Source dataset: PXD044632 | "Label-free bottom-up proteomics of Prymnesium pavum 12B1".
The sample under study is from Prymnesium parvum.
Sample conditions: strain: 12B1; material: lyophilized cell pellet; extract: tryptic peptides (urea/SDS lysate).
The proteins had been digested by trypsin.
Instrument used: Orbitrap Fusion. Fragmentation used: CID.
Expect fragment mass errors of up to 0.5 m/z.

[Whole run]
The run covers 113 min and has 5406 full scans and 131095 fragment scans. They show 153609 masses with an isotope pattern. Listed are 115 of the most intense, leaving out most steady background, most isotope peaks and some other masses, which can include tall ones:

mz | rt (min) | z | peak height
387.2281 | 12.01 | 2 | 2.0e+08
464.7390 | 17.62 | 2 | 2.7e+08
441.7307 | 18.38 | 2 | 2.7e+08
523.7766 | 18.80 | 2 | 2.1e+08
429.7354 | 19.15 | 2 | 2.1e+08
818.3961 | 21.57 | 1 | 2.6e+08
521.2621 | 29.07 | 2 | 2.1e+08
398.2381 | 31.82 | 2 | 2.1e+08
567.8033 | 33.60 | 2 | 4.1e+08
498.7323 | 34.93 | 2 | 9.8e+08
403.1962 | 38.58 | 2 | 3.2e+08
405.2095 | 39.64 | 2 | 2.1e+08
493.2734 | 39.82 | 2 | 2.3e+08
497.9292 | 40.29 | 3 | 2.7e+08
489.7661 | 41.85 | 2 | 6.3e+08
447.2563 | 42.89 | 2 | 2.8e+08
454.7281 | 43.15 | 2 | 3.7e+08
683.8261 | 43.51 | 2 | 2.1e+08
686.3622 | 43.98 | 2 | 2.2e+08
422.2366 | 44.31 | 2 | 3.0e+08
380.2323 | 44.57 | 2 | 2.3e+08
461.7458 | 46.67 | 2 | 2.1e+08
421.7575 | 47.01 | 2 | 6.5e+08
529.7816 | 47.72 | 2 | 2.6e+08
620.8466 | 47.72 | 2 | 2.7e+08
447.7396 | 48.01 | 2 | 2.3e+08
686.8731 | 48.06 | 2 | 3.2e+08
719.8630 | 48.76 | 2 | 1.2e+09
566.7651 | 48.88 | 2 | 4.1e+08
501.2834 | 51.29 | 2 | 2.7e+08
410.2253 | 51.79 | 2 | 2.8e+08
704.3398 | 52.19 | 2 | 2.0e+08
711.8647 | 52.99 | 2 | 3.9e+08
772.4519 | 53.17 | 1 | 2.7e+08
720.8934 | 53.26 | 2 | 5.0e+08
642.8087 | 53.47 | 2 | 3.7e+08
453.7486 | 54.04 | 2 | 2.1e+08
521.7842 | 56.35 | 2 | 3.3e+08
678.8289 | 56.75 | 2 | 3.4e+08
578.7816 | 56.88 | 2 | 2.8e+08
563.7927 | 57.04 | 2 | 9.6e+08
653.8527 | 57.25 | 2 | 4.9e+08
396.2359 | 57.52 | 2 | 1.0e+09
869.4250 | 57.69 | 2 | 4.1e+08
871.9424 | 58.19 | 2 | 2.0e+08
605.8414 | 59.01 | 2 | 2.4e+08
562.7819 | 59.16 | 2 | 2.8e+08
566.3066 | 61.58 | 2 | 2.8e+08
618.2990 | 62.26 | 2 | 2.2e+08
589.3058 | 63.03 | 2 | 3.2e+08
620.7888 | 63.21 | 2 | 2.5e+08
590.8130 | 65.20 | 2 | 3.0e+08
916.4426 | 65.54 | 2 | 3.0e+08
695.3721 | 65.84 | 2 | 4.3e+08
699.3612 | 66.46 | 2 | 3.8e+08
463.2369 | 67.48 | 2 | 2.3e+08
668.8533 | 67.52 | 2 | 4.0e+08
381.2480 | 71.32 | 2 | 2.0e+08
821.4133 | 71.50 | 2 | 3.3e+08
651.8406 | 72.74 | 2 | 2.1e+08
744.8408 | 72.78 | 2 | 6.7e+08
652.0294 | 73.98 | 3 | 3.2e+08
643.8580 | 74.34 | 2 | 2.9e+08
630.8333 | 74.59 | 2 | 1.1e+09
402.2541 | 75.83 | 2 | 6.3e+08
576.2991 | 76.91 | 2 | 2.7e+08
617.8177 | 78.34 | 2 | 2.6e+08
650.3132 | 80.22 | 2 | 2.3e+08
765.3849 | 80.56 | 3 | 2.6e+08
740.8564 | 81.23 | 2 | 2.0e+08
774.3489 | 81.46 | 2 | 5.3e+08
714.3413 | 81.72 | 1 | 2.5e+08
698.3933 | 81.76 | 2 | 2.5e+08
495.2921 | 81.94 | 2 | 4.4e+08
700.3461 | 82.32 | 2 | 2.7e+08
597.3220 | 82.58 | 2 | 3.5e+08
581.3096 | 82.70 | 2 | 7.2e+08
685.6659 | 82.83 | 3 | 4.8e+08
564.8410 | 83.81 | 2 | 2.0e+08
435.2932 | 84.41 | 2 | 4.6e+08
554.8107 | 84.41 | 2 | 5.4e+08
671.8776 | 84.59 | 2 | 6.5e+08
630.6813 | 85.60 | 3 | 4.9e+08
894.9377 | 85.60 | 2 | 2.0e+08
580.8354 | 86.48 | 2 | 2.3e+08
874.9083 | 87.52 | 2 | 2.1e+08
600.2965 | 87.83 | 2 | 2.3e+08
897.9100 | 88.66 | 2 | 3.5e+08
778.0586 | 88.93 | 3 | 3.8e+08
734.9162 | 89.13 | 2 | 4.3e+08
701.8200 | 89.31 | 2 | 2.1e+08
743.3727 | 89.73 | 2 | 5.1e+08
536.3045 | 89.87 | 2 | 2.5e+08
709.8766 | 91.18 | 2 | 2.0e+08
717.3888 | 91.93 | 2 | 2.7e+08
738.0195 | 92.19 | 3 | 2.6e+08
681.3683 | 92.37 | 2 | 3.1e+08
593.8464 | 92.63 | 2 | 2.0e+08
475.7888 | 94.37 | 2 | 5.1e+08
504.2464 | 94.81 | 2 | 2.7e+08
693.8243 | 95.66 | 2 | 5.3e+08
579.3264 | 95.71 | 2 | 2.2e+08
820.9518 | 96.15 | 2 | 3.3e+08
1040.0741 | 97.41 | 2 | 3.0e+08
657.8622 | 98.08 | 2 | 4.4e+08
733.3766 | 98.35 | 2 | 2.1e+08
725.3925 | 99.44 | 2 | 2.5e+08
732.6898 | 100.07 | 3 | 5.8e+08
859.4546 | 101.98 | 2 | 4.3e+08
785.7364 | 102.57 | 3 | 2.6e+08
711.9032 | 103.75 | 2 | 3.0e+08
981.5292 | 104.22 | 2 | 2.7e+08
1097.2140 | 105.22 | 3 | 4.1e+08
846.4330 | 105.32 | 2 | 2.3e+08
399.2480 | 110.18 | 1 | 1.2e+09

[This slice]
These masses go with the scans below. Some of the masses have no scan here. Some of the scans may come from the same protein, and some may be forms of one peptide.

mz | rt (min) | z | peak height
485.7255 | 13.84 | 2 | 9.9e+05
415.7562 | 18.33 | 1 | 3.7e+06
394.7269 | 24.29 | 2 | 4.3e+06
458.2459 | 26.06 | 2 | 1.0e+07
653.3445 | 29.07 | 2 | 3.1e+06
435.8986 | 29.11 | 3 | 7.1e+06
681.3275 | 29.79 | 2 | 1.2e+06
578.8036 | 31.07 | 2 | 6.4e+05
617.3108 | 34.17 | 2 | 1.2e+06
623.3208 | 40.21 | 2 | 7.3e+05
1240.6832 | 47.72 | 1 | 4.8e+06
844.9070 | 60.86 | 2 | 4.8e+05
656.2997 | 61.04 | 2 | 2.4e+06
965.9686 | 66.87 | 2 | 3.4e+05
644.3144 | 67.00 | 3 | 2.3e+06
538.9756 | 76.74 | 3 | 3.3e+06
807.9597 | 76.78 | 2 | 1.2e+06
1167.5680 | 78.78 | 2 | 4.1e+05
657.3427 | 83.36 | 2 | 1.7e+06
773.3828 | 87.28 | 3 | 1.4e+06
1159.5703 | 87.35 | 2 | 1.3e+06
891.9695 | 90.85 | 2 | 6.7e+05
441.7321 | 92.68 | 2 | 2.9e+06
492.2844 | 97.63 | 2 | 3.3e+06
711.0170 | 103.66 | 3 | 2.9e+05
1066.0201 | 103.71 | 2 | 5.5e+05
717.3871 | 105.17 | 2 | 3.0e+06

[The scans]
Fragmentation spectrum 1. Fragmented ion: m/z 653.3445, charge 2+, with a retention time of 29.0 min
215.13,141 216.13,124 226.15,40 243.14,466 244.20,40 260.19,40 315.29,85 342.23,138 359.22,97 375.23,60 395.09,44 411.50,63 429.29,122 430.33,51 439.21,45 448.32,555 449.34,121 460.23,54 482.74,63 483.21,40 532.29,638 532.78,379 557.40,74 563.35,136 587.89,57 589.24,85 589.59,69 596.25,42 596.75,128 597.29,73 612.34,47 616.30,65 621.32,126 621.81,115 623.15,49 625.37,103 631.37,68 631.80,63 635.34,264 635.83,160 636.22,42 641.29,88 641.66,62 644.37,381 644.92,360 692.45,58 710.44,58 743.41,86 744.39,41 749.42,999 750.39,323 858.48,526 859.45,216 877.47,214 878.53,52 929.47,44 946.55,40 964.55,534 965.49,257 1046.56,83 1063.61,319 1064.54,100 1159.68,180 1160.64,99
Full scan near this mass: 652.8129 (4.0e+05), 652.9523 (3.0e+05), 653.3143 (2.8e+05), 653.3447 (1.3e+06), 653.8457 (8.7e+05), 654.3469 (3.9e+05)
Possible peptides: {"LEVSKGEDSTLK": 0.99}
Peaks accounted for:
215.13,141(a2) 216.13,124(none) 226.15,40(b2-NH3) 243.14,466(b2) 244.20,40(none) 260.19,40(y2) 315.29,85(none) 342.23,138(b3) 359.22,97(none) 375.23,60(y7^2) 395.09,44(none) 411.50,63(none) 429.29,122(b4) 430.33,51(none) 439.21,45(y8^2) 448.32,555(y4) 449.34,121(y4 13C) 460.23,54(none) 482.74,63(y9^2) 483.21,40(none) 532.29,638(y10^2) 532.78,379(none) 557.40,74(b5) 563.35,136(y5) 587.89,57(y11-H2O^2) 589.24,85(none) 589.59,69(none) 596.25,42(none) 596.75,128(y11^2) 597.29,73(b6-NH3) 612.34,47(none) 616.30,65(none) 621.32,126(none) 621.81,115(none) 623.15,49(none) 625.37,103(none) 631.37,68(none) 631.80,63(none) 635.34,264(none) 635.83,160(none) 636.22,42(none) 641.29,88(none) 641.66,62(none) 644.37,381(precursor-H2O^2) 644.92,360(none) 692.45,58(y6) 710.44,58(none) 743.41,86(b7) 744.39,41(b7 13C) 749.42,999(y7) 750.39,323(y7 13C) 858.48,526(b8) 859.45,216(b8 13C) 877.47,214(y8) 878.53,52(y8 13C) 929.47,44(none) 946.55,40(y9-H2O) 964.55,534(y9) 965.49,257(y9 13C) 1046.56,83(b10) 1063.61,319(y10) 1064.54,100(y10 13C) 1159.68,180(b11) 1160.64,99(b11 13C)

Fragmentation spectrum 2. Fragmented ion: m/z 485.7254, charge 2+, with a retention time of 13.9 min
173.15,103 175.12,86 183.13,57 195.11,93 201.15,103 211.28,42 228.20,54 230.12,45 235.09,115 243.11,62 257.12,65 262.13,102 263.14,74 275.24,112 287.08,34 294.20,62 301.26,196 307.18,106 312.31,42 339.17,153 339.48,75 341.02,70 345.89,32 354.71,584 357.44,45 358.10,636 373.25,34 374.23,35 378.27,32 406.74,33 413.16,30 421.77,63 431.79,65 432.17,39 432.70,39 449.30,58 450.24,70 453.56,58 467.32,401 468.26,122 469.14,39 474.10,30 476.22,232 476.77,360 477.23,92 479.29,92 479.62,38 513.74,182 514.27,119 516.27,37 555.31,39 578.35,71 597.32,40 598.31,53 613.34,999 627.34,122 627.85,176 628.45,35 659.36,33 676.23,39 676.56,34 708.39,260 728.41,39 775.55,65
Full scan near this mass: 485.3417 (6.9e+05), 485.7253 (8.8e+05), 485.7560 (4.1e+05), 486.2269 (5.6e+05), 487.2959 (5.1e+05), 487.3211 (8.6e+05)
Possible peptides: {"AGNDPGFHR": 0.99}
Peaks accounted for:
173.15,103(none) 175.12,86(y1) 183.13,57(none) 195.11,93(none) 201.15,103(none) 211.28,42(none) 228.20,54(none) 230.12,45(none) 235.09,115(none) 243.11,62(b3) 257.12,65(none) 262.13,102(none) 263.14,74(none) 275.24,112(none) 287.08,34(none) 294.20,62(y2-H2O) 301.26,196(none) 307.18,106(y5^2) 312.31,42(y2) 339.17,153(none) 339.48,75(none) 341.02,70(b4-NH3) 345.89,32(none) 354.71,584(none) 357.44,45(none) 358.10,636(b4) 373.25,34(none) 374.23,35(none) 378.27,32(none) 406.74,33(none) 413.16,30(none) 421.77,63(none) 431.79,65(none) 432.17,39(none) 432.70,39(none) 449.30,58(none) 450.24,70(none) 453.56,58(none) 467.32,401(none) 468.26,122(none) 469.14,39(none) 474.10,30(none) 476.22,232(none) 476.77,360(precursor-H2O^2) 477.23,92(none) 479.29,92(none) 479.62,38(none) 513.74,182(none) 514.27,119(none) 516.27,37(y4) 555.31,39(none) 578.35,71(none) 597.32,40(none) 598.31,53(none) 613.34,999(y5) 627.34,122(none) 627.85,176(none) 628.45,35(none) 659.36,33(b7) 676.23,39(none) 676.56,34(none) 708.39,260(none) 728.41,39(y6) 775.55,65(none)

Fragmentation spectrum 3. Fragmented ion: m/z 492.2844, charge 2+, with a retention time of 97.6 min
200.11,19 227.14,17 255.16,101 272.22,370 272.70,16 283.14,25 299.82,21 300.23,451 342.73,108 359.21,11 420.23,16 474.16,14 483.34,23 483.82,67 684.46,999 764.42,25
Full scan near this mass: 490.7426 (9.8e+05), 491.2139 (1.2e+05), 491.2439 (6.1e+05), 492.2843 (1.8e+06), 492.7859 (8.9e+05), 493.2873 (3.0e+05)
Possible peptides: {"WLPDILAR": 0.90}
Peaks accounted for:
200.11,19(none) 227.14,17(none) 255.16,101(none) 272.22,370(a2) 272.70,16(none) 283.14,25(b2-NH3) 299.82,21(none) 300.23,451(b2) 342.73,108(y6^2) 359.21,11(y3) 420.23,16(none) 474.16,14(none) 483.34,23(precursor-H2O^2) 483.82,67(none) 684.46,999(y6) 764.42,25(none)

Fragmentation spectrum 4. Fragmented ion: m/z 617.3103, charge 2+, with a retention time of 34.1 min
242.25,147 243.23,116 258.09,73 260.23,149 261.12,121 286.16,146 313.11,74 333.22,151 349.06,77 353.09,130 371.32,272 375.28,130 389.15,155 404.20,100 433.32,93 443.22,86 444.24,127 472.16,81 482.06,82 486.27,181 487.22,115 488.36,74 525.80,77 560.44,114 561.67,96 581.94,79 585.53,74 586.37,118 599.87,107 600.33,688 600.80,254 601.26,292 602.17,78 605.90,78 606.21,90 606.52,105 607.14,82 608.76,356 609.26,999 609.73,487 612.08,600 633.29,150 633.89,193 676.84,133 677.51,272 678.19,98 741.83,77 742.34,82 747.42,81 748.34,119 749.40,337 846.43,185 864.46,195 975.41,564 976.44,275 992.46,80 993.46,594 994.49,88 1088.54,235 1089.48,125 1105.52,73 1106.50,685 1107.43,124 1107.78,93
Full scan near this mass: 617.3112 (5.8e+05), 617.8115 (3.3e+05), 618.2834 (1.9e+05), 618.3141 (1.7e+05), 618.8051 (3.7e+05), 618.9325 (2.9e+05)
Possible peptides: {"KLEDETEELK": 0.99}
Peaks accounted for:
242.25,147(b2) 243.23,116(none) 258.09,73(none) 260.23,149(y2) 261.12,121(none) 286.16,146(none) 313.11,74(none) 333.22,151(none) 349.06,77(none) 353.09,130(none) 371.32,272(b3) 375.28,130(none) 389.15,155(y3) 404.20,100(none) 433.32,93(none) 443.22,86(none) 444.24,127(none) 472.16,81(none) 482.06,82(none) 486.27,181(b4) 487.22,115(none) 488.36,74(none) 525.80,77(none) 560.44,114(none) 561.67,96(none) 581.94,79(none) 585.53,74(none) 586.37,118(none) 599.87,107(none) 600.33,688(none) 600.80,254(none) 601.26,292(none) 602.17,78(none) 605.90,78(none) 606.21,90(none) 606.52,105(none) 607.14,82(none) 608.76,356(precursor-H2O^2) 609.26,999(precursor-NH3^2) 609.73,487(none) 612.08,600(none) 633.29,150(none) 633.89,193(none) 676.84,133(none) 677.51,272(none) 678.19,98(none) 741.83,77(none) 742.34,82(none) 747.42,81(none) 748.34,119(y6) 749.40,337(none) 846.43,185(y7-NH3) 864.46,195(none) 975.41,564(y8-NH3) 976.44,275(y8-NH3 13C) 992.46,80(y8) 993.46,594(none) 994.49,88(none) 1088.54,235(y9-NH3) 1089.48,125(y9-NH3 13C) 1105.52,73(y9) 1106.50,685(none) 1107.43,124(none) 1107.78,93(none)

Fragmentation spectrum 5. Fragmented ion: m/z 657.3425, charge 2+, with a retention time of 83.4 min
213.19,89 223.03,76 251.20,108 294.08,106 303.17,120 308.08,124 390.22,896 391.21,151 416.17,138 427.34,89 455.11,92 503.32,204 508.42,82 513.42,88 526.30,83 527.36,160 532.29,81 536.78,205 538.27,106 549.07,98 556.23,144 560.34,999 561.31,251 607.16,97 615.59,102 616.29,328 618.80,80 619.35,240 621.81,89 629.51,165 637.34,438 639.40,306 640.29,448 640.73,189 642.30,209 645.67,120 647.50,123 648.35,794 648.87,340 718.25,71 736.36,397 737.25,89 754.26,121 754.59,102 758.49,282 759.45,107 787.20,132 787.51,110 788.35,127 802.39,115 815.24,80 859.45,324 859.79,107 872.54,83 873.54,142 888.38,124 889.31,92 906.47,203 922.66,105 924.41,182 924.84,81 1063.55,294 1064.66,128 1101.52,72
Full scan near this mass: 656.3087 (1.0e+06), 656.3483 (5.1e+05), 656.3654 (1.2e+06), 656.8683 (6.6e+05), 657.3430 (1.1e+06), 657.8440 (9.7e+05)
Possible peptides: {"SYGFTVVGISQR": 0.99}
Peaks accounted for:
213.19,89(none) 223.03,76(a2) 251.20,108(b2) 294.08,106(none) 303.17,120(y2) 308.08,124(b3) 390.22,896(y3) 391.21,151(y3 13C) 416.17,138(none) 427.34,89(none) 455.11,92(b4) 503.32,204(y4) 508.42,82(none) 513.42,88(none) 526.30,83(none) 527.36,160(none) 532.29,81(y10^2) 536.78,205(none) 538.27,106(b5-H2O) 549.07,98(none) 556.23,144(b5) 560.34,999(y5) 561.31,251(y5 13C) 607.16,97(none) 615.59,102(none) 616.29,328(none) 618.80,80(none) 619.35,240(none) 621.81,89(none) 629.51,165(none) 637.34,438(b6-H2O) 639.40,306(none) 640.29,448(none) 640.73,189(none) 642.30,209(none) 645.67,120(none) 647.50,123(none) 648.35,794(precursor-H2O^2) 648.87,340(none) 718.25,71(none) 736.36,397(b7-H2O) 737.25,89(b7-H2O 13C) 754.26,121(b7) 754.59,102(none) 758.49,282(y7) 759.45,107(y7 13C) 787.20,132(none) 787.51,110(none) 788.35,127(none) 802.39,115(none) 815.24,80(none) 859.45,324(y8) 859.79,107(none) 872.54,83(none) 873.54,142(none) 888.38,124(none) 889.31,92(none) 906.47,203(b9-H2O) 922.66,105(none) 924.41,182(b9) 924.84,81(none) 1063.55,294(y10) 1064.66,128(y10 13C) 1101.52,72(none)

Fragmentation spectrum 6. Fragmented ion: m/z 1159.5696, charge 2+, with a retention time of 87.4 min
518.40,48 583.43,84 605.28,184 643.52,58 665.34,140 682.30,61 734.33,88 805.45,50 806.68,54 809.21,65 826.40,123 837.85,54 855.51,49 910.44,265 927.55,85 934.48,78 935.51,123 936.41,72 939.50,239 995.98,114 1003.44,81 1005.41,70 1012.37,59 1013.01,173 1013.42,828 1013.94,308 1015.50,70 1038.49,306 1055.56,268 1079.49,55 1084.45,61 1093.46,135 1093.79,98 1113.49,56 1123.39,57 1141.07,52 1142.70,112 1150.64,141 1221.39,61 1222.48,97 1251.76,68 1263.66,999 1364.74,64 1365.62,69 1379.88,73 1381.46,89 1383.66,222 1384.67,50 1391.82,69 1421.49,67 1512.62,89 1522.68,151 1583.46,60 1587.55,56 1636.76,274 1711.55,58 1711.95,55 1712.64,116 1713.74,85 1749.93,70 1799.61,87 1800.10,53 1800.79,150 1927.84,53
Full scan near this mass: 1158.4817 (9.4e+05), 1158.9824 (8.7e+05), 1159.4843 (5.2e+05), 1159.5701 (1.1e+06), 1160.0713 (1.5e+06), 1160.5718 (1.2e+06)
Possible peptides: {"QLAQQLNMQPQVINEYESGK": 0.99}
Peaks accounted for:
518.40,48(none) 583.43,84(y5) 605.28,184(none) 643.52,58(none) 665.34,140(b6-NH3) 682.30,61(b6) 734.33,88(none) 805.45,50(none) 806.68,54(none) 809.21,65(none) 826.40,123(y7) 837.85,54(none) 855.51,49(none) 910.44,265(b8-NH3) 927.55,85(b8) 934.48,78(none) 935.51,123(none) 936.41,72(none) 939.50,239(y8) 995.98,114(none) 1003.44,81(y17^2) 1005.41,70(none) 1012.37,59(none) 1013.01,173(none) 1013.42,828(none) 1013.94,308(none) 1015.50,70(none) 1038.49,306(y9) 1055.56,268(b9) 1079.49,55(none) 1084.45,61(none) 1093.46,135(none) 1093.79,98(none) 1113.49,56(none) 1123.39,57(none) 1141.07,52(none) 1142.70,112(none) 1150.64,141(precursor-H2O^2) 1221.39,61(none) 1222.48,97(none) 1251.76,68(none) 1263.66,999(y11) 1364.74,64(none) 1365.62,69(none) 1379.88,73(b12) 1381.46,89(none) 1383.66,222(none) 1384.67,50(none) 1391.82,69(y12) 1421.49,67(none) 1512.62,89(none) 1522.68,151(y13) 1583.46,60(none) 1587.55,56(none) 1636.76,274(y14) 1711.55,58(none) 1711.95,55(none) 1712.64,116(none) 1713.74,85(none) 1749.93,70(y15) 1799.61,87(none) 1800.10,53(none) 1800.79,150(none) 1927.84,53(none)

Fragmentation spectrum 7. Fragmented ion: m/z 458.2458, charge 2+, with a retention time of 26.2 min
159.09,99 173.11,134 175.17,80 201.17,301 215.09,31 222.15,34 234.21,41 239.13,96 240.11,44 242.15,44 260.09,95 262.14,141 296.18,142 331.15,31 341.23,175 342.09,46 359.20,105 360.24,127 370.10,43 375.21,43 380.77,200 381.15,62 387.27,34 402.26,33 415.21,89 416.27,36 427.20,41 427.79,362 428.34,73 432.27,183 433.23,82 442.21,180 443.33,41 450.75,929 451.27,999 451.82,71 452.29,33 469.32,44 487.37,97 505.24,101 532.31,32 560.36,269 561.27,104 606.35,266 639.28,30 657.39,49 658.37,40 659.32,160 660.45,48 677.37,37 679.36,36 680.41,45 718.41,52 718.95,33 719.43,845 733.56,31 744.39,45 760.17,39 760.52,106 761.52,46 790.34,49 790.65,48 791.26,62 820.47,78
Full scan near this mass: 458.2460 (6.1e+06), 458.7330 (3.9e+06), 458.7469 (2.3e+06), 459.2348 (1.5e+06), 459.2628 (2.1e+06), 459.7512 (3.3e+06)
Possible peptides: no confident match

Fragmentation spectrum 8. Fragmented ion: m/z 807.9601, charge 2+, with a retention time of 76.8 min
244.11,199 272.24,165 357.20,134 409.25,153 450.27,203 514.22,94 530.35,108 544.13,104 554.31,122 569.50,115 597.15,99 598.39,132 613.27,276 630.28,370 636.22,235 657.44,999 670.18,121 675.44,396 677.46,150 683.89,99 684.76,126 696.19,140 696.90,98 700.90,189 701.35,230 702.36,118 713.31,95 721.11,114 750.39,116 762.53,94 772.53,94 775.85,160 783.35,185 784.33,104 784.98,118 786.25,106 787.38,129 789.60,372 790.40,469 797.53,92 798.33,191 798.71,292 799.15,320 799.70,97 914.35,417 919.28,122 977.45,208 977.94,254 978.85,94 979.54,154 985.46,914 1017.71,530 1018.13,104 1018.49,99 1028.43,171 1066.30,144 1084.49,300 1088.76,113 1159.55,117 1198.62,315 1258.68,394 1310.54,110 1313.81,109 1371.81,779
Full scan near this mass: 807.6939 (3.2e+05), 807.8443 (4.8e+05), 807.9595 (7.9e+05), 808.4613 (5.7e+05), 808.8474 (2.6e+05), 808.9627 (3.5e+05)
Possible peptides: {"DVSPQAPTHILVIPK": 0.98}
Peaks accounted for:
244.11,199(y2) 272.24,165(none) 357.20,134(y3) 409.25,153(none) 450.27,203(none) 514.22,94(none) 530.35,108(none) 544.13,104(none) 554.31,122(none) 569.50,115(y5) 597.15,99(none) 598.39,132(b6) 613.27,276(none) 630.28,370(none) 636.22,235(none) 657.44,999(y12^2) 670.18,121(none) 675.44,396(none) 677.46,150(b7-H2O or b13-H2O^2) 683.89,99(none) 684.76,126(none) 696.19,140(none) 696.90,98(none) 700.90,189(y13^2) 701.35,230(none) 702.36,118(none) 713.31,95(none) 721.11,114(none) 750.39,116(y14^2) 762.53,94(none) 772.53,94(none) 775.85,160(none) 783.35,185(none) 784.33,104(none) 784.98,118(none) 786.25,106(none) 787.38,129(none) 789.60,372(none) 790.40,469(none) 797.53,92(none) 798.33,191(none) 798.71,292(none) 799.15,320(precursor-H2O^2) 799.70,97(none) 914.35,417(none) 919.28,122(none) 977.45,208(none) 977.94,254(none) 978.85,94(none) 979.54,154(none) 985.46,914(none) 1017.71,530(y9) 1018.13,104(none) 1018.49,99(none) 1028.43,171(b10-H2O) 1066.30,144(none) 1084.49,300(none) 1088.76,113(y10) 1159.55,117(b11) 1198.62,315(none) 1258.68,394(b12) 1310.54,110(none) 1313.81,109(y12) 1371.81,779(b13)

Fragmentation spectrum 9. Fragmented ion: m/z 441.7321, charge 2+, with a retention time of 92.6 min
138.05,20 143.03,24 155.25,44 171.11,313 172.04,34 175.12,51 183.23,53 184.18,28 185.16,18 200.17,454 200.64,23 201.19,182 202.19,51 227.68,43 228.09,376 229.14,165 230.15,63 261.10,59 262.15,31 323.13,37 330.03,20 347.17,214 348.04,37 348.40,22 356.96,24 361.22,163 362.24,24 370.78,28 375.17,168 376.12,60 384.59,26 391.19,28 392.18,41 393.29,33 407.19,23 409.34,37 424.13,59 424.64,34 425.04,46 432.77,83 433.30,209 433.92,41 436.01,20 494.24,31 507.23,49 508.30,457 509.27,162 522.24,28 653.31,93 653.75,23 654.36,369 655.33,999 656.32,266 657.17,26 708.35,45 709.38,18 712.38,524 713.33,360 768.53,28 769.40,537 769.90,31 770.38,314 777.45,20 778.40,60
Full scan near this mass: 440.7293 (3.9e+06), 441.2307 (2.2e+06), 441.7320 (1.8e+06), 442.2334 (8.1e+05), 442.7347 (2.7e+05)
Possible peptides: {"IGGFFWR": 0.99}
Peaks accounted for:
138.05,20(none) 143.03,24(a2) 155.25,44(none) 171.11,313(b2) 172.04,34(none) 175.12,51(y1) 183.23,53(none) 184.18,28(none) 185.16,18(none) 200.17,454(a3) 200.64,23(none) 201.19,182(none) 202.19,51(none) 227.68,43(none) 228.09,376(b3) 229.14,165(none) 230.15,63(none) 261.10,59(none) 262.15,31(none) 323.13,37(none) 330.03,20(none) 347.17,214(a4) 348.04,37(none) 348.40,22(none) 356.96,24(none) 361.22,163(y2) 362.24,24(y2 13C) 370.78,28(none) 375.17,168(b4) 376.12,60(b4 13C) 384.59,26(none) 391.19,28(none) 392.18,41(none) 393.29,33(none) 407.19,23(none) 409.34,37(none) 424.13,59(none) 424.64,34(none) 425.04,46(none) 432.77,83(precursor-H2O^2) 433.30,209(none) 433.92,41(none) 436.01,20(none) 494.24,31(a5) 507.23,49(none) 508.30,457(y3) 509.27,162(y3 13C) 522.24,28(b5) 653.31,93(none) 653.75,23(none) 654.36,369(none) 655.33,999(y4) 656.32,266(y4 13C) 657.17,26(none) 708.35,45(b6) 709.38,18(b6 13C) 712.38,524(y5) 713.33,360(none) 768.53,28(none) 769.40,537(y6) 769.90,31(none) 770.38,314(none) 777.45,20(none) 778.40,60(none)

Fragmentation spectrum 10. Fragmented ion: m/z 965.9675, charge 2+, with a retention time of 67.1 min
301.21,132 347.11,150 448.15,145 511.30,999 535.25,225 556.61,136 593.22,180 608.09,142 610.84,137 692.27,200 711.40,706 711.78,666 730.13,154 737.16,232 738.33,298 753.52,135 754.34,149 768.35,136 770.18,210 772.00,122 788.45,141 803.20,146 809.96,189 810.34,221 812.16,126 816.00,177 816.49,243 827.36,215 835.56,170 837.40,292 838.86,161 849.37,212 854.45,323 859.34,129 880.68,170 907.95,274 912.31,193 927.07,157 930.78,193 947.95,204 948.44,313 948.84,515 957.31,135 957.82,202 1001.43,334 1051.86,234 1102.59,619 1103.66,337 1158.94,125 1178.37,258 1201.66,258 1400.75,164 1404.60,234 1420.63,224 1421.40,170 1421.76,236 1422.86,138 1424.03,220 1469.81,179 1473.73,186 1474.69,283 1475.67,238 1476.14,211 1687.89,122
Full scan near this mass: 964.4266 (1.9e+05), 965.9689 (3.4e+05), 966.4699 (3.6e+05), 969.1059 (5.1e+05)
Possible peptides: {"GQDWNEVTFTNKPPAAR": 0.90}
Peaks accounted for:
301.21,132(b3) 347.11,150(none) 448.15,145(none) 511.30,999(y5) 535.25,225(none) 556.61,136(none) 593.22,180(none) 608.09,142(none) 610.84,137(none) 692.27,200(none) 711.40,706(none) 711.78,666(none) 730.13,154(b6) 737.16,232(none) 738.33,298(none) 753.52,135(y7) 754.34,149(none) 768.35,136(none) 770.18,210(none) 772.00,122(none) 788.45,141(none) 803.20,146(none) 809.96,189(none) 810.34,221(none) 812.16,126(none) 816.00,177(y14^2) 816.49,243(none) 827.36,215(none) 835.56,170(none) 837.40,292(y8-NH3) 838.86,161(none) 849.37,212(none) 854.45,323(y8) 859.34,129(none) 880.68,170(none) 907.95,274(none) 912.31,193(b8-H2O) 927.07,157(none) 930.78,193(none) 947.95,204(none) 948.44,313(none) 948.84,515(none) 957.31,135(none) 957.82,202(none) 1001.43,334(y9) 1051.86,234(none) 1102.59,619(y10) 1103.66,337(y10 13C) 1158.94,125(none) 1178.37,258(b10) 1201.66,258(y11) 1400.75,164(none) 1404.60,234(none) 1420.63,224(b12) 1421.40,170(none) 1421.76,236(none) 1422.86,138(none) 1424.03,220(none) 1469.81,179(none) 1473.73,186(none) 1474.69,283(none) 1475.67,238(none) 1476.14,211(none) 1687.89,122(none)

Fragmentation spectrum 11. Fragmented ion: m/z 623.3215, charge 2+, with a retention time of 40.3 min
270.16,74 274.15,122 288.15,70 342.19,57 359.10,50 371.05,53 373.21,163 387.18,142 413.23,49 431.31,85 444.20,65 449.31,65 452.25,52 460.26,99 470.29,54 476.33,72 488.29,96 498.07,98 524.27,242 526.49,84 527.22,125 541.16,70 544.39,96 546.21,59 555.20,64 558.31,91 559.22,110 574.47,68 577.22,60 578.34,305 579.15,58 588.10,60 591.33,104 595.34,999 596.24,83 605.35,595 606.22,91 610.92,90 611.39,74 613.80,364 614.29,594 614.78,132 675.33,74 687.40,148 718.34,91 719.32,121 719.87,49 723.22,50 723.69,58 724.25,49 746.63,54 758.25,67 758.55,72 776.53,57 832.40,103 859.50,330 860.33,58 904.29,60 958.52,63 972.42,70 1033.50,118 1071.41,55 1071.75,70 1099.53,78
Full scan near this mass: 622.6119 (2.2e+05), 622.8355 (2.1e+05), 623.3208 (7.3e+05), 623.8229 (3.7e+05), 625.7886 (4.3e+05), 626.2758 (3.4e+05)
Possible peptides: {"ASEVTAENAVVR": 0.99}
Peaks accounted for:
270.16,74(b3-H2O) 274.15,122(y2) 288.15,70(b3) 342.19,57(none) 359.10,50(a4) 371.05,53(none) 373.21,163(y3) 387.18,142(b4) 413.23,49(none) 431.31,85(none) 444.20,65(y4) 449.31,65(none) 452.25,52(none) 460.26,99(a5) 470.29,54(b5-H2O) 476.33,72(none) 488.29,96(b5) 498.07,98(none) 524.27,242(none) 526.49,84(none) 527.22,125(none) 541.16,70(none) 544.39,96(y10^2) 546.21,59(none) 555.20,64(none) 558.31,91(y5) 559.22,110(b6) 574.47,68(none) 577.22,60(none) 578.34,305(none) 579.15,58(none) 588.10,60(none) 591.33,104(none) 595.34,999(none) 596.24,83(none) 605.35,595(none) 606.22,91(none) 610.92,90(none) 611.39,74(none) 613.80,364(none) 614.29,594(precursor-H2O^2) 614.78,132(none) 675.33,74(none) 687.40,148(y6) 718.34,91(none) 719.32,121(none) 719.87,49(none) 723.22,50(none) 723.69,58(none) 724.25,49(none) 746.63,54(none) 758.25,67(none) 758.55,72(none) 776.53,57(none) 832.40,103(none) 859.50,330(y8) 860.33,58(y8 13C) 904.29,60(none) 958.52,63(y9) 972.42,70(b10) 1033.50,118(none) 1071.41,55(b11) 1071.75,70(none) 1099.53,78(none)

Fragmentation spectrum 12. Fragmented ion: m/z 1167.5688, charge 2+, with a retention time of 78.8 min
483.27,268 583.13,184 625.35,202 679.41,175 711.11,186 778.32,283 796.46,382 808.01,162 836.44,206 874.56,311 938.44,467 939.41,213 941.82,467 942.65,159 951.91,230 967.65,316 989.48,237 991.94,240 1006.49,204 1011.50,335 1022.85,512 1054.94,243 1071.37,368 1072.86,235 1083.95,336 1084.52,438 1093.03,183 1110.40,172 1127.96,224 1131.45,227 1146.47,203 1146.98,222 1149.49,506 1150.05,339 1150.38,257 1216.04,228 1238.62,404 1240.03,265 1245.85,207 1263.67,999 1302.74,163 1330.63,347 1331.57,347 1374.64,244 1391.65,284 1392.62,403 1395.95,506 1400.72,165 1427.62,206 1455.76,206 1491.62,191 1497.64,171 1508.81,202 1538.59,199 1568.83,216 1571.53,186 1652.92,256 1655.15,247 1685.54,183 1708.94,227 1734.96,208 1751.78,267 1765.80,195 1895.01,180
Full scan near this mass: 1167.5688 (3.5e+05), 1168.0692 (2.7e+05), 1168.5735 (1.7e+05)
Against scan 6, the neutral mass is about 16.00 Da heavier. Shared peaks include that scan's y5, y11 and y12. Moved by the same mass: that scan's b9 to 1071.37, b12 to 1395.95, y13 to 1538.59, y14 to 1652.92, y15 to 1765.80.
Possible peptides: {"QLAQQLNM(ox)QPQVINEYESGK": 0.90}
Peaks accounted for:
483.27,268(none) 583.13,184(y5) 625.35,202(none) 679.41,175(none) 711.11,186(none) 778.32,283(b7-H2O) 796.46,382(b7) 808.01,162(none) 836.44,206(none) 874.56,311(none) 938.44,467(none) 939.41,213(none) 941.82,467(none) 942.65,159(none) 951.91,230(none) 967.65,316(none) 989.48,237(none) 991.94,240(none) 1006.49,204(none) 1011.50,335(y17^2) 1022.85,512(none) 1054.94,243(none) 1071.37,368(b9) 1072.86,235(none) 1083.95,336(none) 1084.52,438(none) 1093.03,183(none) 1110.40,172(none) 1127.96,224(none) 1131.45,227(none) 1146.47,203(none) 1146.98,222(none) 1149.49,506(none) 1150.05,339(none) 1150.38,257(none) 1216.04,228(none) 1238.62,404(none) 1240.03,265(none) 1245.85,207(none) 1263.67,999(y11) 1302.74,163(none) 1330.63,347(none) 1331.57,347(none) 1374.64,244(y12-NH3) 1391.65,284(y12) 1392.62,403(none) 1395.95,506(b12) 1400.72,165(none) 1427.62,206(none) 1455.76,206(none) 1491.62,191(none) 1497.64,171(none) 1508.81,202(b13) 1538.59,199(y13) 1568.83,216(none) 1571.53,186(none) 1652.92,256(y14) 1655.15,247(none) 1685.54,183(none) 1708.94,227(none) 1734.96,208(b15-NH3) 1751.78,267(b15) 1765.80,195(y15) 1895.01,180(none)

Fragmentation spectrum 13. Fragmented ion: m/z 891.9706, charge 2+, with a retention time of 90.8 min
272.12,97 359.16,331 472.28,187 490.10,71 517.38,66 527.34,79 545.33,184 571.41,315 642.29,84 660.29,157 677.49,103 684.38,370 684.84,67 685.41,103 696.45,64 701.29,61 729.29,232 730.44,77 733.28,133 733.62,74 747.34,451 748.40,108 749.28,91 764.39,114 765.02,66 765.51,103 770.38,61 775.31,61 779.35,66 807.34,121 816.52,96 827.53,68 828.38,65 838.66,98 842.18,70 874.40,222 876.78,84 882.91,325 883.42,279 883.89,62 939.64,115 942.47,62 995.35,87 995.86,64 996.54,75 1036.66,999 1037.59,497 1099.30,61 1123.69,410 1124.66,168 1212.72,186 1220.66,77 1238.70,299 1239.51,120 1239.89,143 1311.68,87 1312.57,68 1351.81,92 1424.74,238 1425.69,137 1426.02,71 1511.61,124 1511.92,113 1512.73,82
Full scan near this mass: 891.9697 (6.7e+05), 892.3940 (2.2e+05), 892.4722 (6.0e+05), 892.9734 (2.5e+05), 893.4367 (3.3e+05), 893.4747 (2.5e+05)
Possible peptides: {"GLC(cam)TLDSPPSAIVLSPR": 0.99}
Peaks accounted for:
272.12,97(y2) 359.16,331(y3) 472.28,187(y4) 490.10,71(none) 517.38,66(a5) 527.34,79(b5-H2O) 545.33,184(b5) 571.41,315(y5) 642.29,84(b6-H2O) 660.29,157(b6) 677.49,103(none) 684.38,370(y6) 684.84,67(none) 685.41,103(none) 696.45,64(none) 701.29,61(none) 729.29,232(b7-H2O) 730.44,77(b7-H2O 13C) 733.28,133(none) 733.62,74(none) 747.34,451(b7) 748.40,108(b7 13C) 749.28,91(none) 764.39,114(none) 765.02,66(none) 765.51,103(none) 770.38,61(none) 775.31,61(none) 779.35,66(none) 807.34,121(none) 816.52,96(none) 827.53,68(none) 828.38,65(none) 838.66,98(none) 842.18,70(none) 874.40,222(none) 876.78,84(none) 882.91,325(precursor-H2O^2) 883.42,279(none) 883.89,62(none) 939.64,115(y9) 942.47,62(none) 995.35,87(none) 995.86,64(none) 996.54,75(none) 1036.66,999(y10) 1037.59,497(y10 13C) 1099.30,61(none) 1123.69,410(y11) 1124.66,168(y11 13C) 1212.72,186(b12) 1220.66,77(y12-H2O) 1238.70,299(y12) 1239.51,120(y12 13C) 1239.89,143(none) 1311.68,87(b13) 1312.57,68(b13 13C) 1351.81,92(y13) 1424.74,238(b14) 1425.69,137(b14 13C) 1426.02,71(none) 1511.61,124(none) 1511.92,113(b15) 1512.73,82(b15 13C)

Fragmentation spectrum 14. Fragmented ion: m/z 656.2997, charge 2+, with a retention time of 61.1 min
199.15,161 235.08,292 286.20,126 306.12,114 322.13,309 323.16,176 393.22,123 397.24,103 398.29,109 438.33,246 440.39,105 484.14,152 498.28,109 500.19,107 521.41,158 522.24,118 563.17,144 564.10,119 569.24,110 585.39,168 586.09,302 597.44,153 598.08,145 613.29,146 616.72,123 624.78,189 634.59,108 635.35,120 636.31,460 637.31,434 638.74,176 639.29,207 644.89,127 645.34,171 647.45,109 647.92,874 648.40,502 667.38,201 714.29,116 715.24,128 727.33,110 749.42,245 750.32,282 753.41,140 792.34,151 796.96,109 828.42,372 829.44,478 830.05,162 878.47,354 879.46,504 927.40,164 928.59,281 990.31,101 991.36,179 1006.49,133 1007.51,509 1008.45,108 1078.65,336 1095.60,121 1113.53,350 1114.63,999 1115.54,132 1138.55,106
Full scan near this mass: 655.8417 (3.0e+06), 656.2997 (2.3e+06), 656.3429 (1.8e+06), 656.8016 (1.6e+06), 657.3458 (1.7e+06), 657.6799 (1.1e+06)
Possible peptides: {"M(ox)SAQELDQAFR": 0.99}
Peaks accounted for:
199.15,161(none) 235.08,292(b2) 286.20,126(none) 306.12,114(b3) 322.13,309(y2) 323.16,176(none) 393.22,123(y3) 397.24,103(none) 398.29,109(none) 438.33,246(none) 440.39,105(none) 484.14,152(none) 498.28,109(none) 500.19,107(none) 521.41,158(y4) 522.24,118(none) 563.17,144(b5) 564.10,119(none) 569.24,110(none) 585.39,168(none) 586.09,302(none) 597.44,153(none) 598.08,145(none) 613.29,146(none) 616.72,123(none) 624.78,189(none) 634.59,108(none) 635.35,120(none) 636.31,460(y5) 637.31,434(none) 638.74,176(none) 639.29,207(none) 644.89,127(none) 645.34,171(none) 647.45,109(precursor-H2O^2) 647.92,874(none) 648.40,502(none) 667.38,201(none) 714.29,116(none) 715.24,128(none) 727.33,110(none) 749.42,245(y6) 750.32,282(none) 753.41,140(none) 792.34,151(none) 796.96,109(none) 828.42,372(none) 829.44,478(none) 830.05,162(none) 878.47,354(y7) 879.46,504(none) 927.40,164(none) 928.59,281(none) 990.31,101(b9) 991.36,179(none) 1006.49,133(y8) 1007.51,509(none) 1008.45,108(none) 1078.65,336(none) 1095.60,121(none) 1113.53,350(none) 1114.63,999(none) 1115.54,132(none) 1138.55,106(none)

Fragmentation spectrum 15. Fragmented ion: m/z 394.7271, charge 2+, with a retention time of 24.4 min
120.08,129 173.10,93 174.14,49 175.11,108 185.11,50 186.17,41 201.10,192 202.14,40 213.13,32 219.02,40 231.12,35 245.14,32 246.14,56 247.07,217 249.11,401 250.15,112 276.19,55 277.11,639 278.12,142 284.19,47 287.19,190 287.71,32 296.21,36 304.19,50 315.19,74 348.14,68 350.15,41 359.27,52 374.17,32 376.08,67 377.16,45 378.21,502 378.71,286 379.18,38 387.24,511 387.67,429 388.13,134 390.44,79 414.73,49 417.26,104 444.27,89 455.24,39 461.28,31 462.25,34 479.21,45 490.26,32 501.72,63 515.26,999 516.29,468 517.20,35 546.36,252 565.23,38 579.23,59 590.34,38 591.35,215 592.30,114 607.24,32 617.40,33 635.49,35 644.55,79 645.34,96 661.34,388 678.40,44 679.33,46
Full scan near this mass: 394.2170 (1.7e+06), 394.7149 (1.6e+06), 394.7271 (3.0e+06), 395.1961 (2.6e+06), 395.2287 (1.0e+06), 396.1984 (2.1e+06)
Possible peptides: unassigned

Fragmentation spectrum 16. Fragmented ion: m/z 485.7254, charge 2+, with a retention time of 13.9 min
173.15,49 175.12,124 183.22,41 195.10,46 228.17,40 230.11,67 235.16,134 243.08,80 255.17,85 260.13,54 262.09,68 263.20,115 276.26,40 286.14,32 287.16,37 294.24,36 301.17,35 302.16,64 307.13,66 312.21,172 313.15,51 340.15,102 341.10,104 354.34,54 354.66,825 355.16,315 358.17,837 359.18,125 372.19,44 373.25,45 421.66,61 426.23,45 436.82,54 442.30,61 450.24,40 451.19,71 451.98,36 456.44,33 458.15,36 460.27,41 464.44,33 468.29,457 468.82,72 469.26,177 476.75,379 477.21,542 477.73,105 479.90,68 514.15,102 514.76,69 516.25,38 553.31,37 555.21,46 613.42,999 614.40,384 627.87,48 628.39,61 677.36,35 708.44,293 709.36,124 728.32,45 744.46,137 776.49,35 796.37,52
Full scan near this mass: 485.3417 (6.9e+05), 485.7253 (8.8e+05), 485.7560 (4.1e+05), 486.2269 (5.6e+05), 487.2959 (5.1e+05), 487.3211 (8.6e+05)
Same precursor as scan 2 and at about the same time. The peaks in common include scan 2's b3, b4, y1, y2, y4, y5 and y6.
Possible peptides: {"AGNDPGFHR": 0.99}
Peaks accounted for:
173.15,49(none) 175.12,124(y1) 183.22,41(none) 195.10,46(none) 228.17,40(none) 230.11,67(none) 235.16,134(none) 243.08,80(b3) 255.17,85(none) 260.13,54(none) 262.09,68(none) 263.20,115(none) 276.26,40(none) 286.14,32(none) 287.16,37(none) 294.24,36(y2-H2O) 301.17,35(none) 302.16,64(none) 307.13,66(none) 312.21,172(y2) 313.15,51(none) 340.15,102(b4-H2O) 341.10,104(b4-NH3) 354.34,54(none) 354.66,825(none) 355.16,315(none) 358.17,837(b4) 359.18,125(b4 13C) 372.19,44(none) 373.25,45(none) 421.66,61(none) 426.23,45(none) 436.82,54(none) 442.30,61(none) 450.24,40(none) 451.19,71(none) 451.98,36(none) 456.44,33(none) 458.15,36(none) 460.27,41(none) 464.44,33(none) 468.29,457(none) 468.82,72(none) 469.26,177(none) 476.75,379(none) 477.21,542(precursor-H2O^2) 477.73,105(none) 479.90,68(none) 514.15,102(none) 514.76,69(none) 516.25,38(y4) 553.31,37(none) 555.21,46(none) 613.42,999(y5) 614.40,384(y5 13C) 627.87,48(none) 628.39,61(none) 677.36,35(none) 708.44,293(none) 709.36,124(none) 728.32,45(y6) 744.46,137(none) 776.49,35(none) 796.37,52(b8)

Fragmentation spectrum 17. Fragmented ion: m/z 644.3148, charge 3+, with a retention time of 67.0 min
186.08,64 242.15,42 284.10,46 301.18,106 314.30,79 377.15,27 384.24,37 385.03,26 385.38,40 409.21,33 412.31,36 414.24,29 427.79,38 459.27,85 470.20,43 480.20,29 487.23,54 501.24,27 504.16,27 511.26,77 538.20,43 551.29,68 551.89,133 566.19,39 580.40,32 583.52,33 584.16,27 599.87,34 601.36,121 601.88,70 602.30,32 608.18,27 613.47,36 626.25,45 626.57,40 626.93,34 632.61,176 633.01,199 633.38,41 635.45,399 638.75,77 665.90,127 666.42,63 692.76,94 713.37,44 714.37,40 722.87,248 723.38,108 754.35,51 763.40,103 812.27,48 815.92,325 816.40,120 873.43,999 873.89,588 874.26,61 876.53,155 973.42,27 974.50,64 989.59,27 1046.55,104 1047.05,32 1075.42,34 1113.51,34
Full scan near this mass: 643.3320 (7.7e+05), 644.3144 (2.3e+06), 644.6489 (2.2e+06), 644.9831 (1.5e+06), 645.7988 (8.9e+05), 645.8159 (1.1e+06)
The same neutral mass as scan 10, in a different charge state and at about the same time. Recurring here: that scan's b3, y5 and y14^2.
Possible peptides: {"GQDWNEVTFTNKPPAAR": 0.99}
Peaks accounted for:
186.08,64(b2) 242.15,42(none) 284.10,46(b3-NH3) 301.18,106(b3) 314.30,79(none) 377.15,27(none) 384.24,37(none) 385.03,26(none) 385.38,40(none) 409.21,33(none) 412.31,36(none) 414.24,29(y4) 427.79,38(y8^2) 459.27,85(a4) 470.20,43(b4-NH3) 480.20,29(none) 487.23,54(b4) 501.24,27(none) 504.16,27(none) 511.26,77(y5) 538.20,43(none) 551.29,68(none) 551.89,133(y10^2) 566.19,39(none) 580.40,32(none) 583.52,33(none) 584.16,27(none) 599.87,34(none) 601.36,121(b5 or y11^2) 601.88,70(none) 602.30,32(none) 608.18,27(none) 613.47,36(none) 626.25,45(none) 626.57,40(none) 626.93,34(none) 632.61,176(none) 633.01,199(none) 633.38,41(none) 635.45,399(none) 638.75,77(none) 665.90,127(y12^2) 666.42,63(none) 692.76,94(none) 713.37,44(none) 714.37,40(none) 722.87,248(y13^2) 723.38,108(none) 754.35,51(none) 763.40,103(none) 812.27,48(none) 815.92,325(y14^2) 816.40,120(none) 873.43,999(y15^2) 873.89,588(none) 874.26,61(none) 876.53,155(none) 973.42,27(none) 974.50,64(none) 989.59,27(none) 1046.55,104(none) 1047.05,32(none) 1075.42,34(none) 1113.51,34(none)

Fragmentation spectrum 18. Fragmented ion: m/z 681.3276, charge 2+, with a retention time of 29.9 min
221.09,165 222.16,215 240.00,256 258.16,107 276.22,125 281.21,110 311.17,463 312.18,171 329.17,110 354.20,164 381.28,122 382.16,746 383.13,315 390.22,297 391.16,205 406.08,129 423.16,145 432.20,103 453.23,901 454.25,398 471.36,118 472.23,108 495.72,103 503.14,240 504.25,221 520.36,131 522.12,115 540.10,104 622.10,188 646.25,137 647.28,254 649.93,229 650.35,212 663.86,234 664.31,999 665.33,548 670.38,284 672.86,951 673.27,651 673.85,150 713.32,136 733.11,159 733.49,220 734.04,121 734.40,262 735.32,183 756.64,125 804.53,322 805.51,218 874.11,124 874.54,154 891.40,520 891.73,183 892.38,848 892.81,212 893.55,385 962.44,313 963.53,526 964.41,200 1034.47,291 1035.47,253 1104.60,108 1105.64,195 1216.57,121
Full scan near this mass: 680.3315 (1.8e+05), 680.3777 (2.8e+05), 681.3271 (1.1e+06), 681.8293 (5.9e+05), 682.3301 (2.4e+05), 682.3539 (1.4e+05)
Possible peptides: unassigned

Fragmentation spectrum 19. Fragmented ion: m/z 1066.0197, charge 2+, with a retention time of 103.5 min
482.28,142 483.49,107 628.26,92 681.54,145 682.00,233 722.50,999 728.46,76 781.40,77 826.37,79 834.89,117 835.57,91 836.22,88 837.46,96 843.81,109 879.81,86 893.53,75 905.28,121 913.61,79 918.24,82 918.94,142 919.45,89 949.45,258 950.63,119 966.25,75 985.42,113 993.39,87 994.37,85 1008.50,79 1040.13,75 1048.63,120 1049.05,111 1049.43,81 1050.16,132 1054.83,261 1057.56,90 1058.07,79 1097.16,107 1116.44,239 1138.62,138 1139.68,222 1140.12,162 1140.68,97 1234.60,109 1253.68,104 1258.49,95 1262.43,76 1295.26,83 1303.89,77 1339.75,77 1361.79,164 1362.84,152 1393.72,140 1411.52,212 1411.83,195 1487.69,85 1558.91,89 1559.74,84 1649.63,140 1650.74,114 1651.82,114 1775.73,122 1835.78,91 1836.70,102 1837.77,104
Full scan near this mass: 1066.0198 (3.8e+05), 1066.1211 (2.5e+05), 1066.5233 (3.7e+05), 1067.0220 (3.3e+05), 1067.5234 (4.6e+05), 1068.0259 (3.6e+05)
Possible peptides: {"C(cam)PC(cam)GVAFSNPPYSVIPPLR": 0.90}
Peaks accounted for:
482.28,142(y4) 483.49,107(none) 628.26,92(none) 681.54,145(none) 682.00,233(none) 722.50,999(none) 728.46,76(none) 781.40,77(y7) 826.37,79(none) 834.89,117(none) 835.57,91(none) 836.22,88(none) 837.46,96(none) 843.81,109(none) 879.81,86(none) 893.53,75(none) 905.28,121(none) 913.61,79(none) 918.24,82(none) 918.94,142(none) 919.45,89(none) 949.45,258(none) 950.63,119(none) 966.25,75(none) 985.42,113(none) 993.39,87(b9) 994.37,85(none) 1008.50,79(none) 1040.13,75(none) 1048.63,120(none) 1049.05,111(none) 1049.43,81(none) 1050.16,132(none) 1054.83,261(none) 1057.56,90(none) 1058.07,79(none) 1097.16,107(none) 1116.44,239(none) 1138.62,138(y10) 1139.68,222(none) 1140.12,162(none) 1140.68,97(none) 1234.60,109(y11-H2O) 1253.68,104(none) 1258.49,95(none) 1262.43,76(none) 1295.26,83(none) 1303.89,77(none) 1339.75,77(y12) 1361.79,164(none) 1362.84,152(none) 1393.72,140(none) 1411.52,212(none) 1411.83,195(none) 1487.69,85(none) 1558.91,89(none) 1559.74,84(none) 1649.63,140(b15) 1650.74,114(b15 13C) 1651.82,114(none) 1775.73,122(none) 1835.78,91(none) 1836.70,102(none) 1837.77,104(none)

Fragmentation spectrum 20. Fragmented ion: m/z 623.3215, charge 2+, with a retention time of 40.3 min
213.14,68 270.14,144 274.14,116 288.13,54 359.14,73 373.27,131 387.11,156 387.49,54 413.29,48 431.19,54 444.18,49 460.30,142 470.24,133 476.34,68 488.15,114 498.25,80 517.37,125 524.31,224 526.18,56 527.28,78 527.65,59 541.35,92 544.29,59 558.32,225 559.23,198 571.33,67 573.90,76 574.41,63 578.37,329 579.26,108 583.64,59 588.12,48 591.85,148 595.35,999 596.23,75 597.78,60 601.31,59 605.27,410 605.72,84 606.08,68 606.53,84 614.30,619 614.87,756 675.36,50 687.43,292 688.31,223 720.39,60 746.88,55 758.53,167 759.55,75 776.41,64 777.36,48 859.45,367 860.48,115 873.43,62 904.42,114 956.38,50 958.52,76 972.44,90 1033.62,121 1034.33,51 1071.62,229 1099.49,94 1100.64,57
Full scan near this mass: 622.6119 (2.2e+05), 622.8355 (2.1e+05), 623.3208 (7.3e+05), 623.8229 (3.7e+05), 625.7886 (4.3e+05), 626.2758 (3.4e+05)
Same precursor as scan 11 and at about the same time. Recurring here: scan 11's y2, y3, y4, y5, y6, y8, y9 and y10^2.
Possible peptides: {"ASEVTAENAVVR": 0.99}
Peaks accounted for:
213.14,68(none) 270.14,144(b3-H2O) 274.14,116(y2) 288.13,54(b3) 359.14,73(a4) 373.27,131(y3) 387.11,156(b4) 387.49,54(none) 413.29,48(none) 431.19,54(none) 444.18,49(y4) 460.30,142(a5) 470.24,133(b5-H2O) 476.34,68(none) 488.15,114(b5) 498.25,80(none) 517.37,125(none) 524.31,224(none) 526.18,56(none) 527.28,78(none) 527.65,59(none) 541.35,92(y5-NH3 or b6-H2O) 544.29,59(y10^2) 558.32,225(y5) 559.23,198(none) 571.33,67(none) 573.90,76(none) 574.41,63(none) 578.37,329(none) 579.26,108(none) 583.64,59(none) 588.12,48(none) 591.85,148(none) 595.35,999(none) 596.23,75(none) 597.78,60(none) 601.31,59(none) 605.27,410(none) 605.72,84(none) 606.08,68(none) 606.53,84(none) 614.30,619(precursor-H2O^2) 614.87,756(none) 675.36,50(none) 687.43,292(y6) 688.31,223(b7) 720.39,60(none) 746.88,55(none) 758.53,167(y7) 759.55,75(y7 13C) 776.41,64(none) 777.36,48(none) 859.45,367(y8) 860.48,115(y8 13C) 873.43,62(b9) 904.42,114(none) 956.38,50(none) 958.52,76(y9) 972.44,90(b10) 1033.62,121(none) 1034.33,51(none) 1071.62,229(b11) 1099.49,94(none) 1100.64,57(none)

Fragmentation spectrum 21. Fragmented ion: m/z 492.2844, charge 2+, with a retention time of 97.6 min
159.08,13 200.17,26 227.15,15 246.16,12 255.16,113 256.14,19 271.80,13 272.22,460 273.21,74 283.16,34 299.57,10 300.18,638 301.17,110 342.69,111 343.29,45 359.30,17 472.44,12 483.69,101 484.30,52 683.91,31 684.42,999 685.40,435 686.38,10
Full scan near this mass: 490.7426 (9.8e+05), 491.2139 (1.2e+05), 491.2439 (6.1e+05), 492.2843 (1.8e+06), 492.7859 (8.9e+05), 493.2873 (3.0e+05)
The same precursor as scan 3 and at about the same time. Recurring here: scan 3's b2, y3, y6 and y6^2.
Possible peptides: {"WLPDILAR": 0.99}
Peaks accounted for:
159.08,13(none) 200.17,26(none) 227.15,15(none) 246.16,12(y2) 255.16,113(none) 256.14,19(none) 271.80,13(none) 272.22,460(a2) 273.21,74(none) 283.16,34(b2-NH3) 299.57,10(none) 300.18,638(b2) 301.17,110(none) 342.69,111(y6^2) 343.29,45(none) 359.30,17(y3) 472.44,12(none) 483.69,101(none) 484.30,52(a4) 683.91,31(none) 684.42,999(y6) 685.40,435(y6 13C) 686.38,10(none)

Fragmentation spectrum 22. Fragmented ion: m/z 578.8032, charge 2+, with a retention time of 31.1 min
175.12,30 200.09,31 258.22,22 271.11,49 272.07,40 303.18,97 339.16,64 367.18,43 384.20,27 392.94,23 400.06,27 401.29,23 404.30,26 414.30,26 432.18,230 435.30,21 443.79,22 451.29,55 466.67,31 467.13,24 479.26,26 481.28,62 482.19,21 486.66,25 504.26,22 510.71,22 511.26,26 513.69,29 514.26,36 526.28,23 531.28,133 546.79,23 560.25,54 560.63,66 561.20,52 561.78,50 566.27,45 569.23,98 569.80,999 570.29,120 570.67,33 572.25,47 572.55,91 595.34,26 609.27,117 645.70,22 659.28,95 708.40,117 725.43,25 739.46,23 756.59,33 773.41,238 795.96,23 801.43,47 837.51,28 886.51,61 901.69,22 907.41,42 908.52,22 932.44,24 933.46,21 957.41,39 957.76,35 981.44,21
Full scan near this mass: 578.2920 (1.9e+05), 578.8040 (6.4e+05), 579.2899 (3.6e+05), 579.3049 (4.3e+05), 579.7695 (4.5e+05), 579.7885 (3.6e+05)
Possible peptides: {"QAALNQVEQR": 0.99}
Peaks accounted for:
175.12,30(y1) 200.09,31(b2) 258.22,22(none) 271.11,49(b3) 272.07,40(none) 303.18,97(y2) 339.16,64(none) 367.18,43(b4-NH3) 384.20,27(b4) 392.94,23(none) 400.06,27(none) 401.29,23(none) 404.30,26(none) 414.30,26(y3-H2O) 432.18,230(y3) 435.30,21(none) 443.79,22(none) 451.29,55(none) 466.67,31(none) 467.13,24(none) 479.26,26(none) 481.28,62(b5-NH3) 482.19,21(b5-NH3 13C) 486.66,25(none) 504.26,22(none) 510.71,22(none) 511.26,26(none) 513.69,29(none) 514.26,36(y4-NH3) 526.28,23(none) 531.28,133(y4) 546.79,23(none) 560.25,54(none) 560.63,66(none) 561.20,52(none) 561.78,50(none) 566.27,45(none) 569.23,98(none) 569.80,999(precursor-H2O^2) 570.29,120(none) 570.67,33(none) 572.25,47(none) 572.55,91(none) 595.34,26(none) 609.27,117(b6-NH3) 645.70,22(none) 659.28,95(y5) 708.40,117(b7-NH3) 725.43,25(b7) 739.46,23(none) 756.59,33(none) 773.41,238(y6) 795.96,23(none) 801.43,47(none) 837.51,28(none) 886.51,61(y7) 901.69,22(none) 907.41,42(none) 908.52,22(none) 932.44,24(none) 933.46,21(none) 957.41,39(y8) 957.76,35(none) 981.44,21(none)

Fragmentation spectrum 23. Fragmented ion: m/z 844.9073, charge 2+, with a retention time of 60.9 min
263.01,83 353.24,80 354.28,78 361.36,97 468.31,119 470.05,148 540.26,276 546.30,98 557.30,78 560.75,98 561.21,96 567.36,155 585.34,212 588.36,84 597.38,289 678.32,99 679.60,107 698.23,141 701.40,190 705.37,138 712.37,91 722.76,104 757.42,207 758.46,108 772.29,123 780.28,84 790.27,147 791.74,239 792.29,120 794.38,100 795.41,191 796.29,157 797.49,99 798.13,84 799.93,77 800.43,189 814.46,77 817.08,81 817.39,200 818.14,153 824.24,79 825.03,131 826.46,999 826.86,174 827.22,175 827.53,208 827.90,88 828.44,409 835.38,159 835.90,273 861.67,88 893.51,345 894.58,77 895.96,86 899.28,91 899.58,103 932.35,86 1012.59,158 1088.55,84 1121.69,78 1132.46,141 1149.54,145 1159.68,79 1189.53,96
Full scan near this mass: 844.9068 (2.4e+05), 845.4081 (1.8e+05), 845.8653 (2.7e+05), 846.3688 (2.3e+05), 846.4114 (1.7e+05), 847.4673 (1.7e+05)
Possible peptides: {"VQNTSFIAAC(cam)GPPGGGR": 0.99}
Peaks accounted for:
263.01,83(none) 353.24,80(none) 354.28,78(none) 361.36,97(none) 468.31,119(none) 470.05,148(none) 540.26,276(y6) 546.30,98(none) 557.30,78(none) 560.75,98(none) 561.21,96(none) 567.36,155(none) 585.34,212(none) 588.36,84(none) 597.38,289(y7) 678.32,99(none) 679.60,107(none) 698.23,141(none) 701.40,190(none) 705.37,138(none) 712.37,91(none) 722.76,104(none) 757.42,207(y8) 758.46,108(y8 13C) 772.29,123(none) 780.28,84(none) 790.27,147(none) 791.74,239(none) 792.29,120(none) 794.38,100(none) 795.41,191(y16^2) 796.29,157(none) 797.49,99(none) 798.13,84(none) 799.93,77(none) 800.43,189(none) 814.46,77(none) 817.08,81(none) 817.39,200(none) 818.14,153(none) 824.24,79(none) 825.03,131(none) 826.46,999(none) 826.86,174(none) 827.22,175(none) 827.53,208(none) 827.90,88(none) 828.44,409(y9) 835.38,159(none) 835.90,273(precursor-H2O^2) 861.67,88(none) 893.51,345(none) 894.58,77(none) 895.96,86(none) 899.28,91(none) 899.58,103(y10) 932.35,86(none) 1012.59,158(y11) 1088.55,84(none) 1121.69,78(a11) 1132.46,141(b11-NH3) 1149.54,145(b11) 1159.68,79(y12) 1189.53,96(none)

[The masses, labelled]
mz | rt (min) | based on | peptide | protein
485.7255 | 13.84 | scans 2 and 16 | AGNDPGFHR | Calcineurin-like phosphoesterase domain-containing protein (A0AB34JXC5)
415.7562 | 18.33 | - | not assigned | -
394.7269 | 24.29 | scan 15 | not assigned | -
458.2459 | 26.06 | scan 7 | not assigned | -
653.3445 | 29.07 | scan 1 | LEVSKGEDSTLK | START domain-containing protein (A0AB34JXC6)
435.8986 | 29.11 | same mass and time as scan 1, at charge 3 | LEVSKGEDSTLK | START domain-containing protein (A0AB34JXC6)
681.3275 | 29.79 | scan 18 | not assigned | -
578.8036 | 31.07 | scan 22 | QAALNQVEQR | AAA+ ATPase domain-containing protein (A0AB34JQH3)
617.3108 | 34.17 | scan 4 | KLEDETEELK | HTH cro/C1-type domain-containing protein (A0AB34J0D0)
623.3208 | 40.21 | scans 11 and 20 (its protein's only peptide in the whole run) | ASEVTAENAVVR | ODAD1 central coiled coil region domain-containing protein (A0AB34JST9) (rests on one peptide)
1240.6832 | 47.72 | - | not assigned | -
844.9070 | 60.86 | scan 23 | VQNTSFIAAC(cam)GPPGGGR | AAA+ ATPase domain-containing protein (A0AB34JQH3)
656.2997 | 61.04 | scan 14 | M(ox)SAQELDQAFR | START domain-containing protein (A0AB34JXC6)
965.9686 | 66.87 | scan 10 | GQDWNEVTFTNKPPAAR | HTH cro/C1-type domain-containing protein (A0AB34J0D0)
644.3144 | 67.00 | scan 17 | GQDWNEVTFTNKPPAAR | HTH cro/C1-type domain-containing protein (A0AB34J0D0)
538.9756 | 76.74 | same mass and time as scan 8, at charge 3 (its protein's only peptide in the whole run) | DVSPQAPTHILVIPK | HIT domain-containing protein (A0AB34J4A8) (rests on one peptide)
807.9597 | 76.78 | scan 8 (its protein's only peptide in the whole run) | DVSPQAPTHILVIPK | HIT domain-containing protein (A0AB34J4A8) (rests on one peptide)
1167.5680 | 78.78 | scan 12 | QLAQQLNM(ox)QPQVINEYESGK | HTH cro/C1-type domain-containing protein (A0AB34J0D0)
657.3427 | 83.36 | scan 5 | SYGFTVVGISQR | Calcineurin-like phosphoesterase domain-containing protein (A0AB34JXC5)
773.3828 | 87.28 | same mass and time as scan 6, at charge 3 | QLAQQLNMQPQVINEYESGK | HTH cro/C1-type domain-containing protein (A0AB34J0D0)
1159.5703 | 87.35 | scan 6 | QLAQQLNMQPQVINEYESGK | HTH cro/C1-type domain-containing protein (A0AB34J0D0)
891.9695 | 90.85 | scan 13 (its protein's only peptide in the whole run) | GLC(cam)TLDSPPSAIVLSPR | Pyrroline-5-carboxylate reductase catalytic N-terminal domain-containing protein (A0AB34JPE5) (rests on one peptide)
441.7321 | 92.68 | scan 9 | IGGFFWR | Calcineurin-like phosphoesterase domain-containing protein (A0AB34JXC5)
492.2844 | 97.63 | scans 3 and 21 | WLPDILAR | Calcineurin-like phosphoesterase domain-containing protein (A0AB34JXC5)
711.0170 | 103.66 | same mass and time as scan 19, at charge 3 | C(cam)PC(cam)GVAFSNPPYSVIPPLR | Calcineurin-like phosphoesterase domain-containing protein (A0AB34JXC5)
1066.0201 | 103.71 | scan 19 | C(cam)PC(cam)GVAFSNPPYSVIPPLR | Calcineurin-like phosphoesterase domain-containing protein (A0AB34JXC5)
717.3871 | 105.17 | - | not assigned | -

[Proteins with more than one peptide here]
- Scans 1 and 14: 2 peptides of START domain-containing protein (AB1Y20_020435, A0AB34JXC6). These scans cover residues 35-45 and 71-82 of its 106 residues.
- Scans 2, 3, 5, 9, 16, 19 and 21: 5 peptides of Calcineurin-like phosphoesterase domain-containing protein (AB1Y20_015068, A0AB34JXC5). These scans cover residues 107-125, 227-233, 266-273 and 354-374 of its 582 residues.
- Scans 4, 6, 10, 12 and 17: 3 peptides of HTH cro/C1-type domain-containing protein (AB1Y20_005775, A0AB34J0D0). These scans cover residues 9-25, 59-68 and 93-112 of its 136 residues.
- Scans 22 and 23: 2 peptides of AAA+ ATPase domain-containing protein (AB1Y20_017932, A0AB34JQH3). These scans cover residues 2140-2156 and 2859-2868 of its 4067 residues.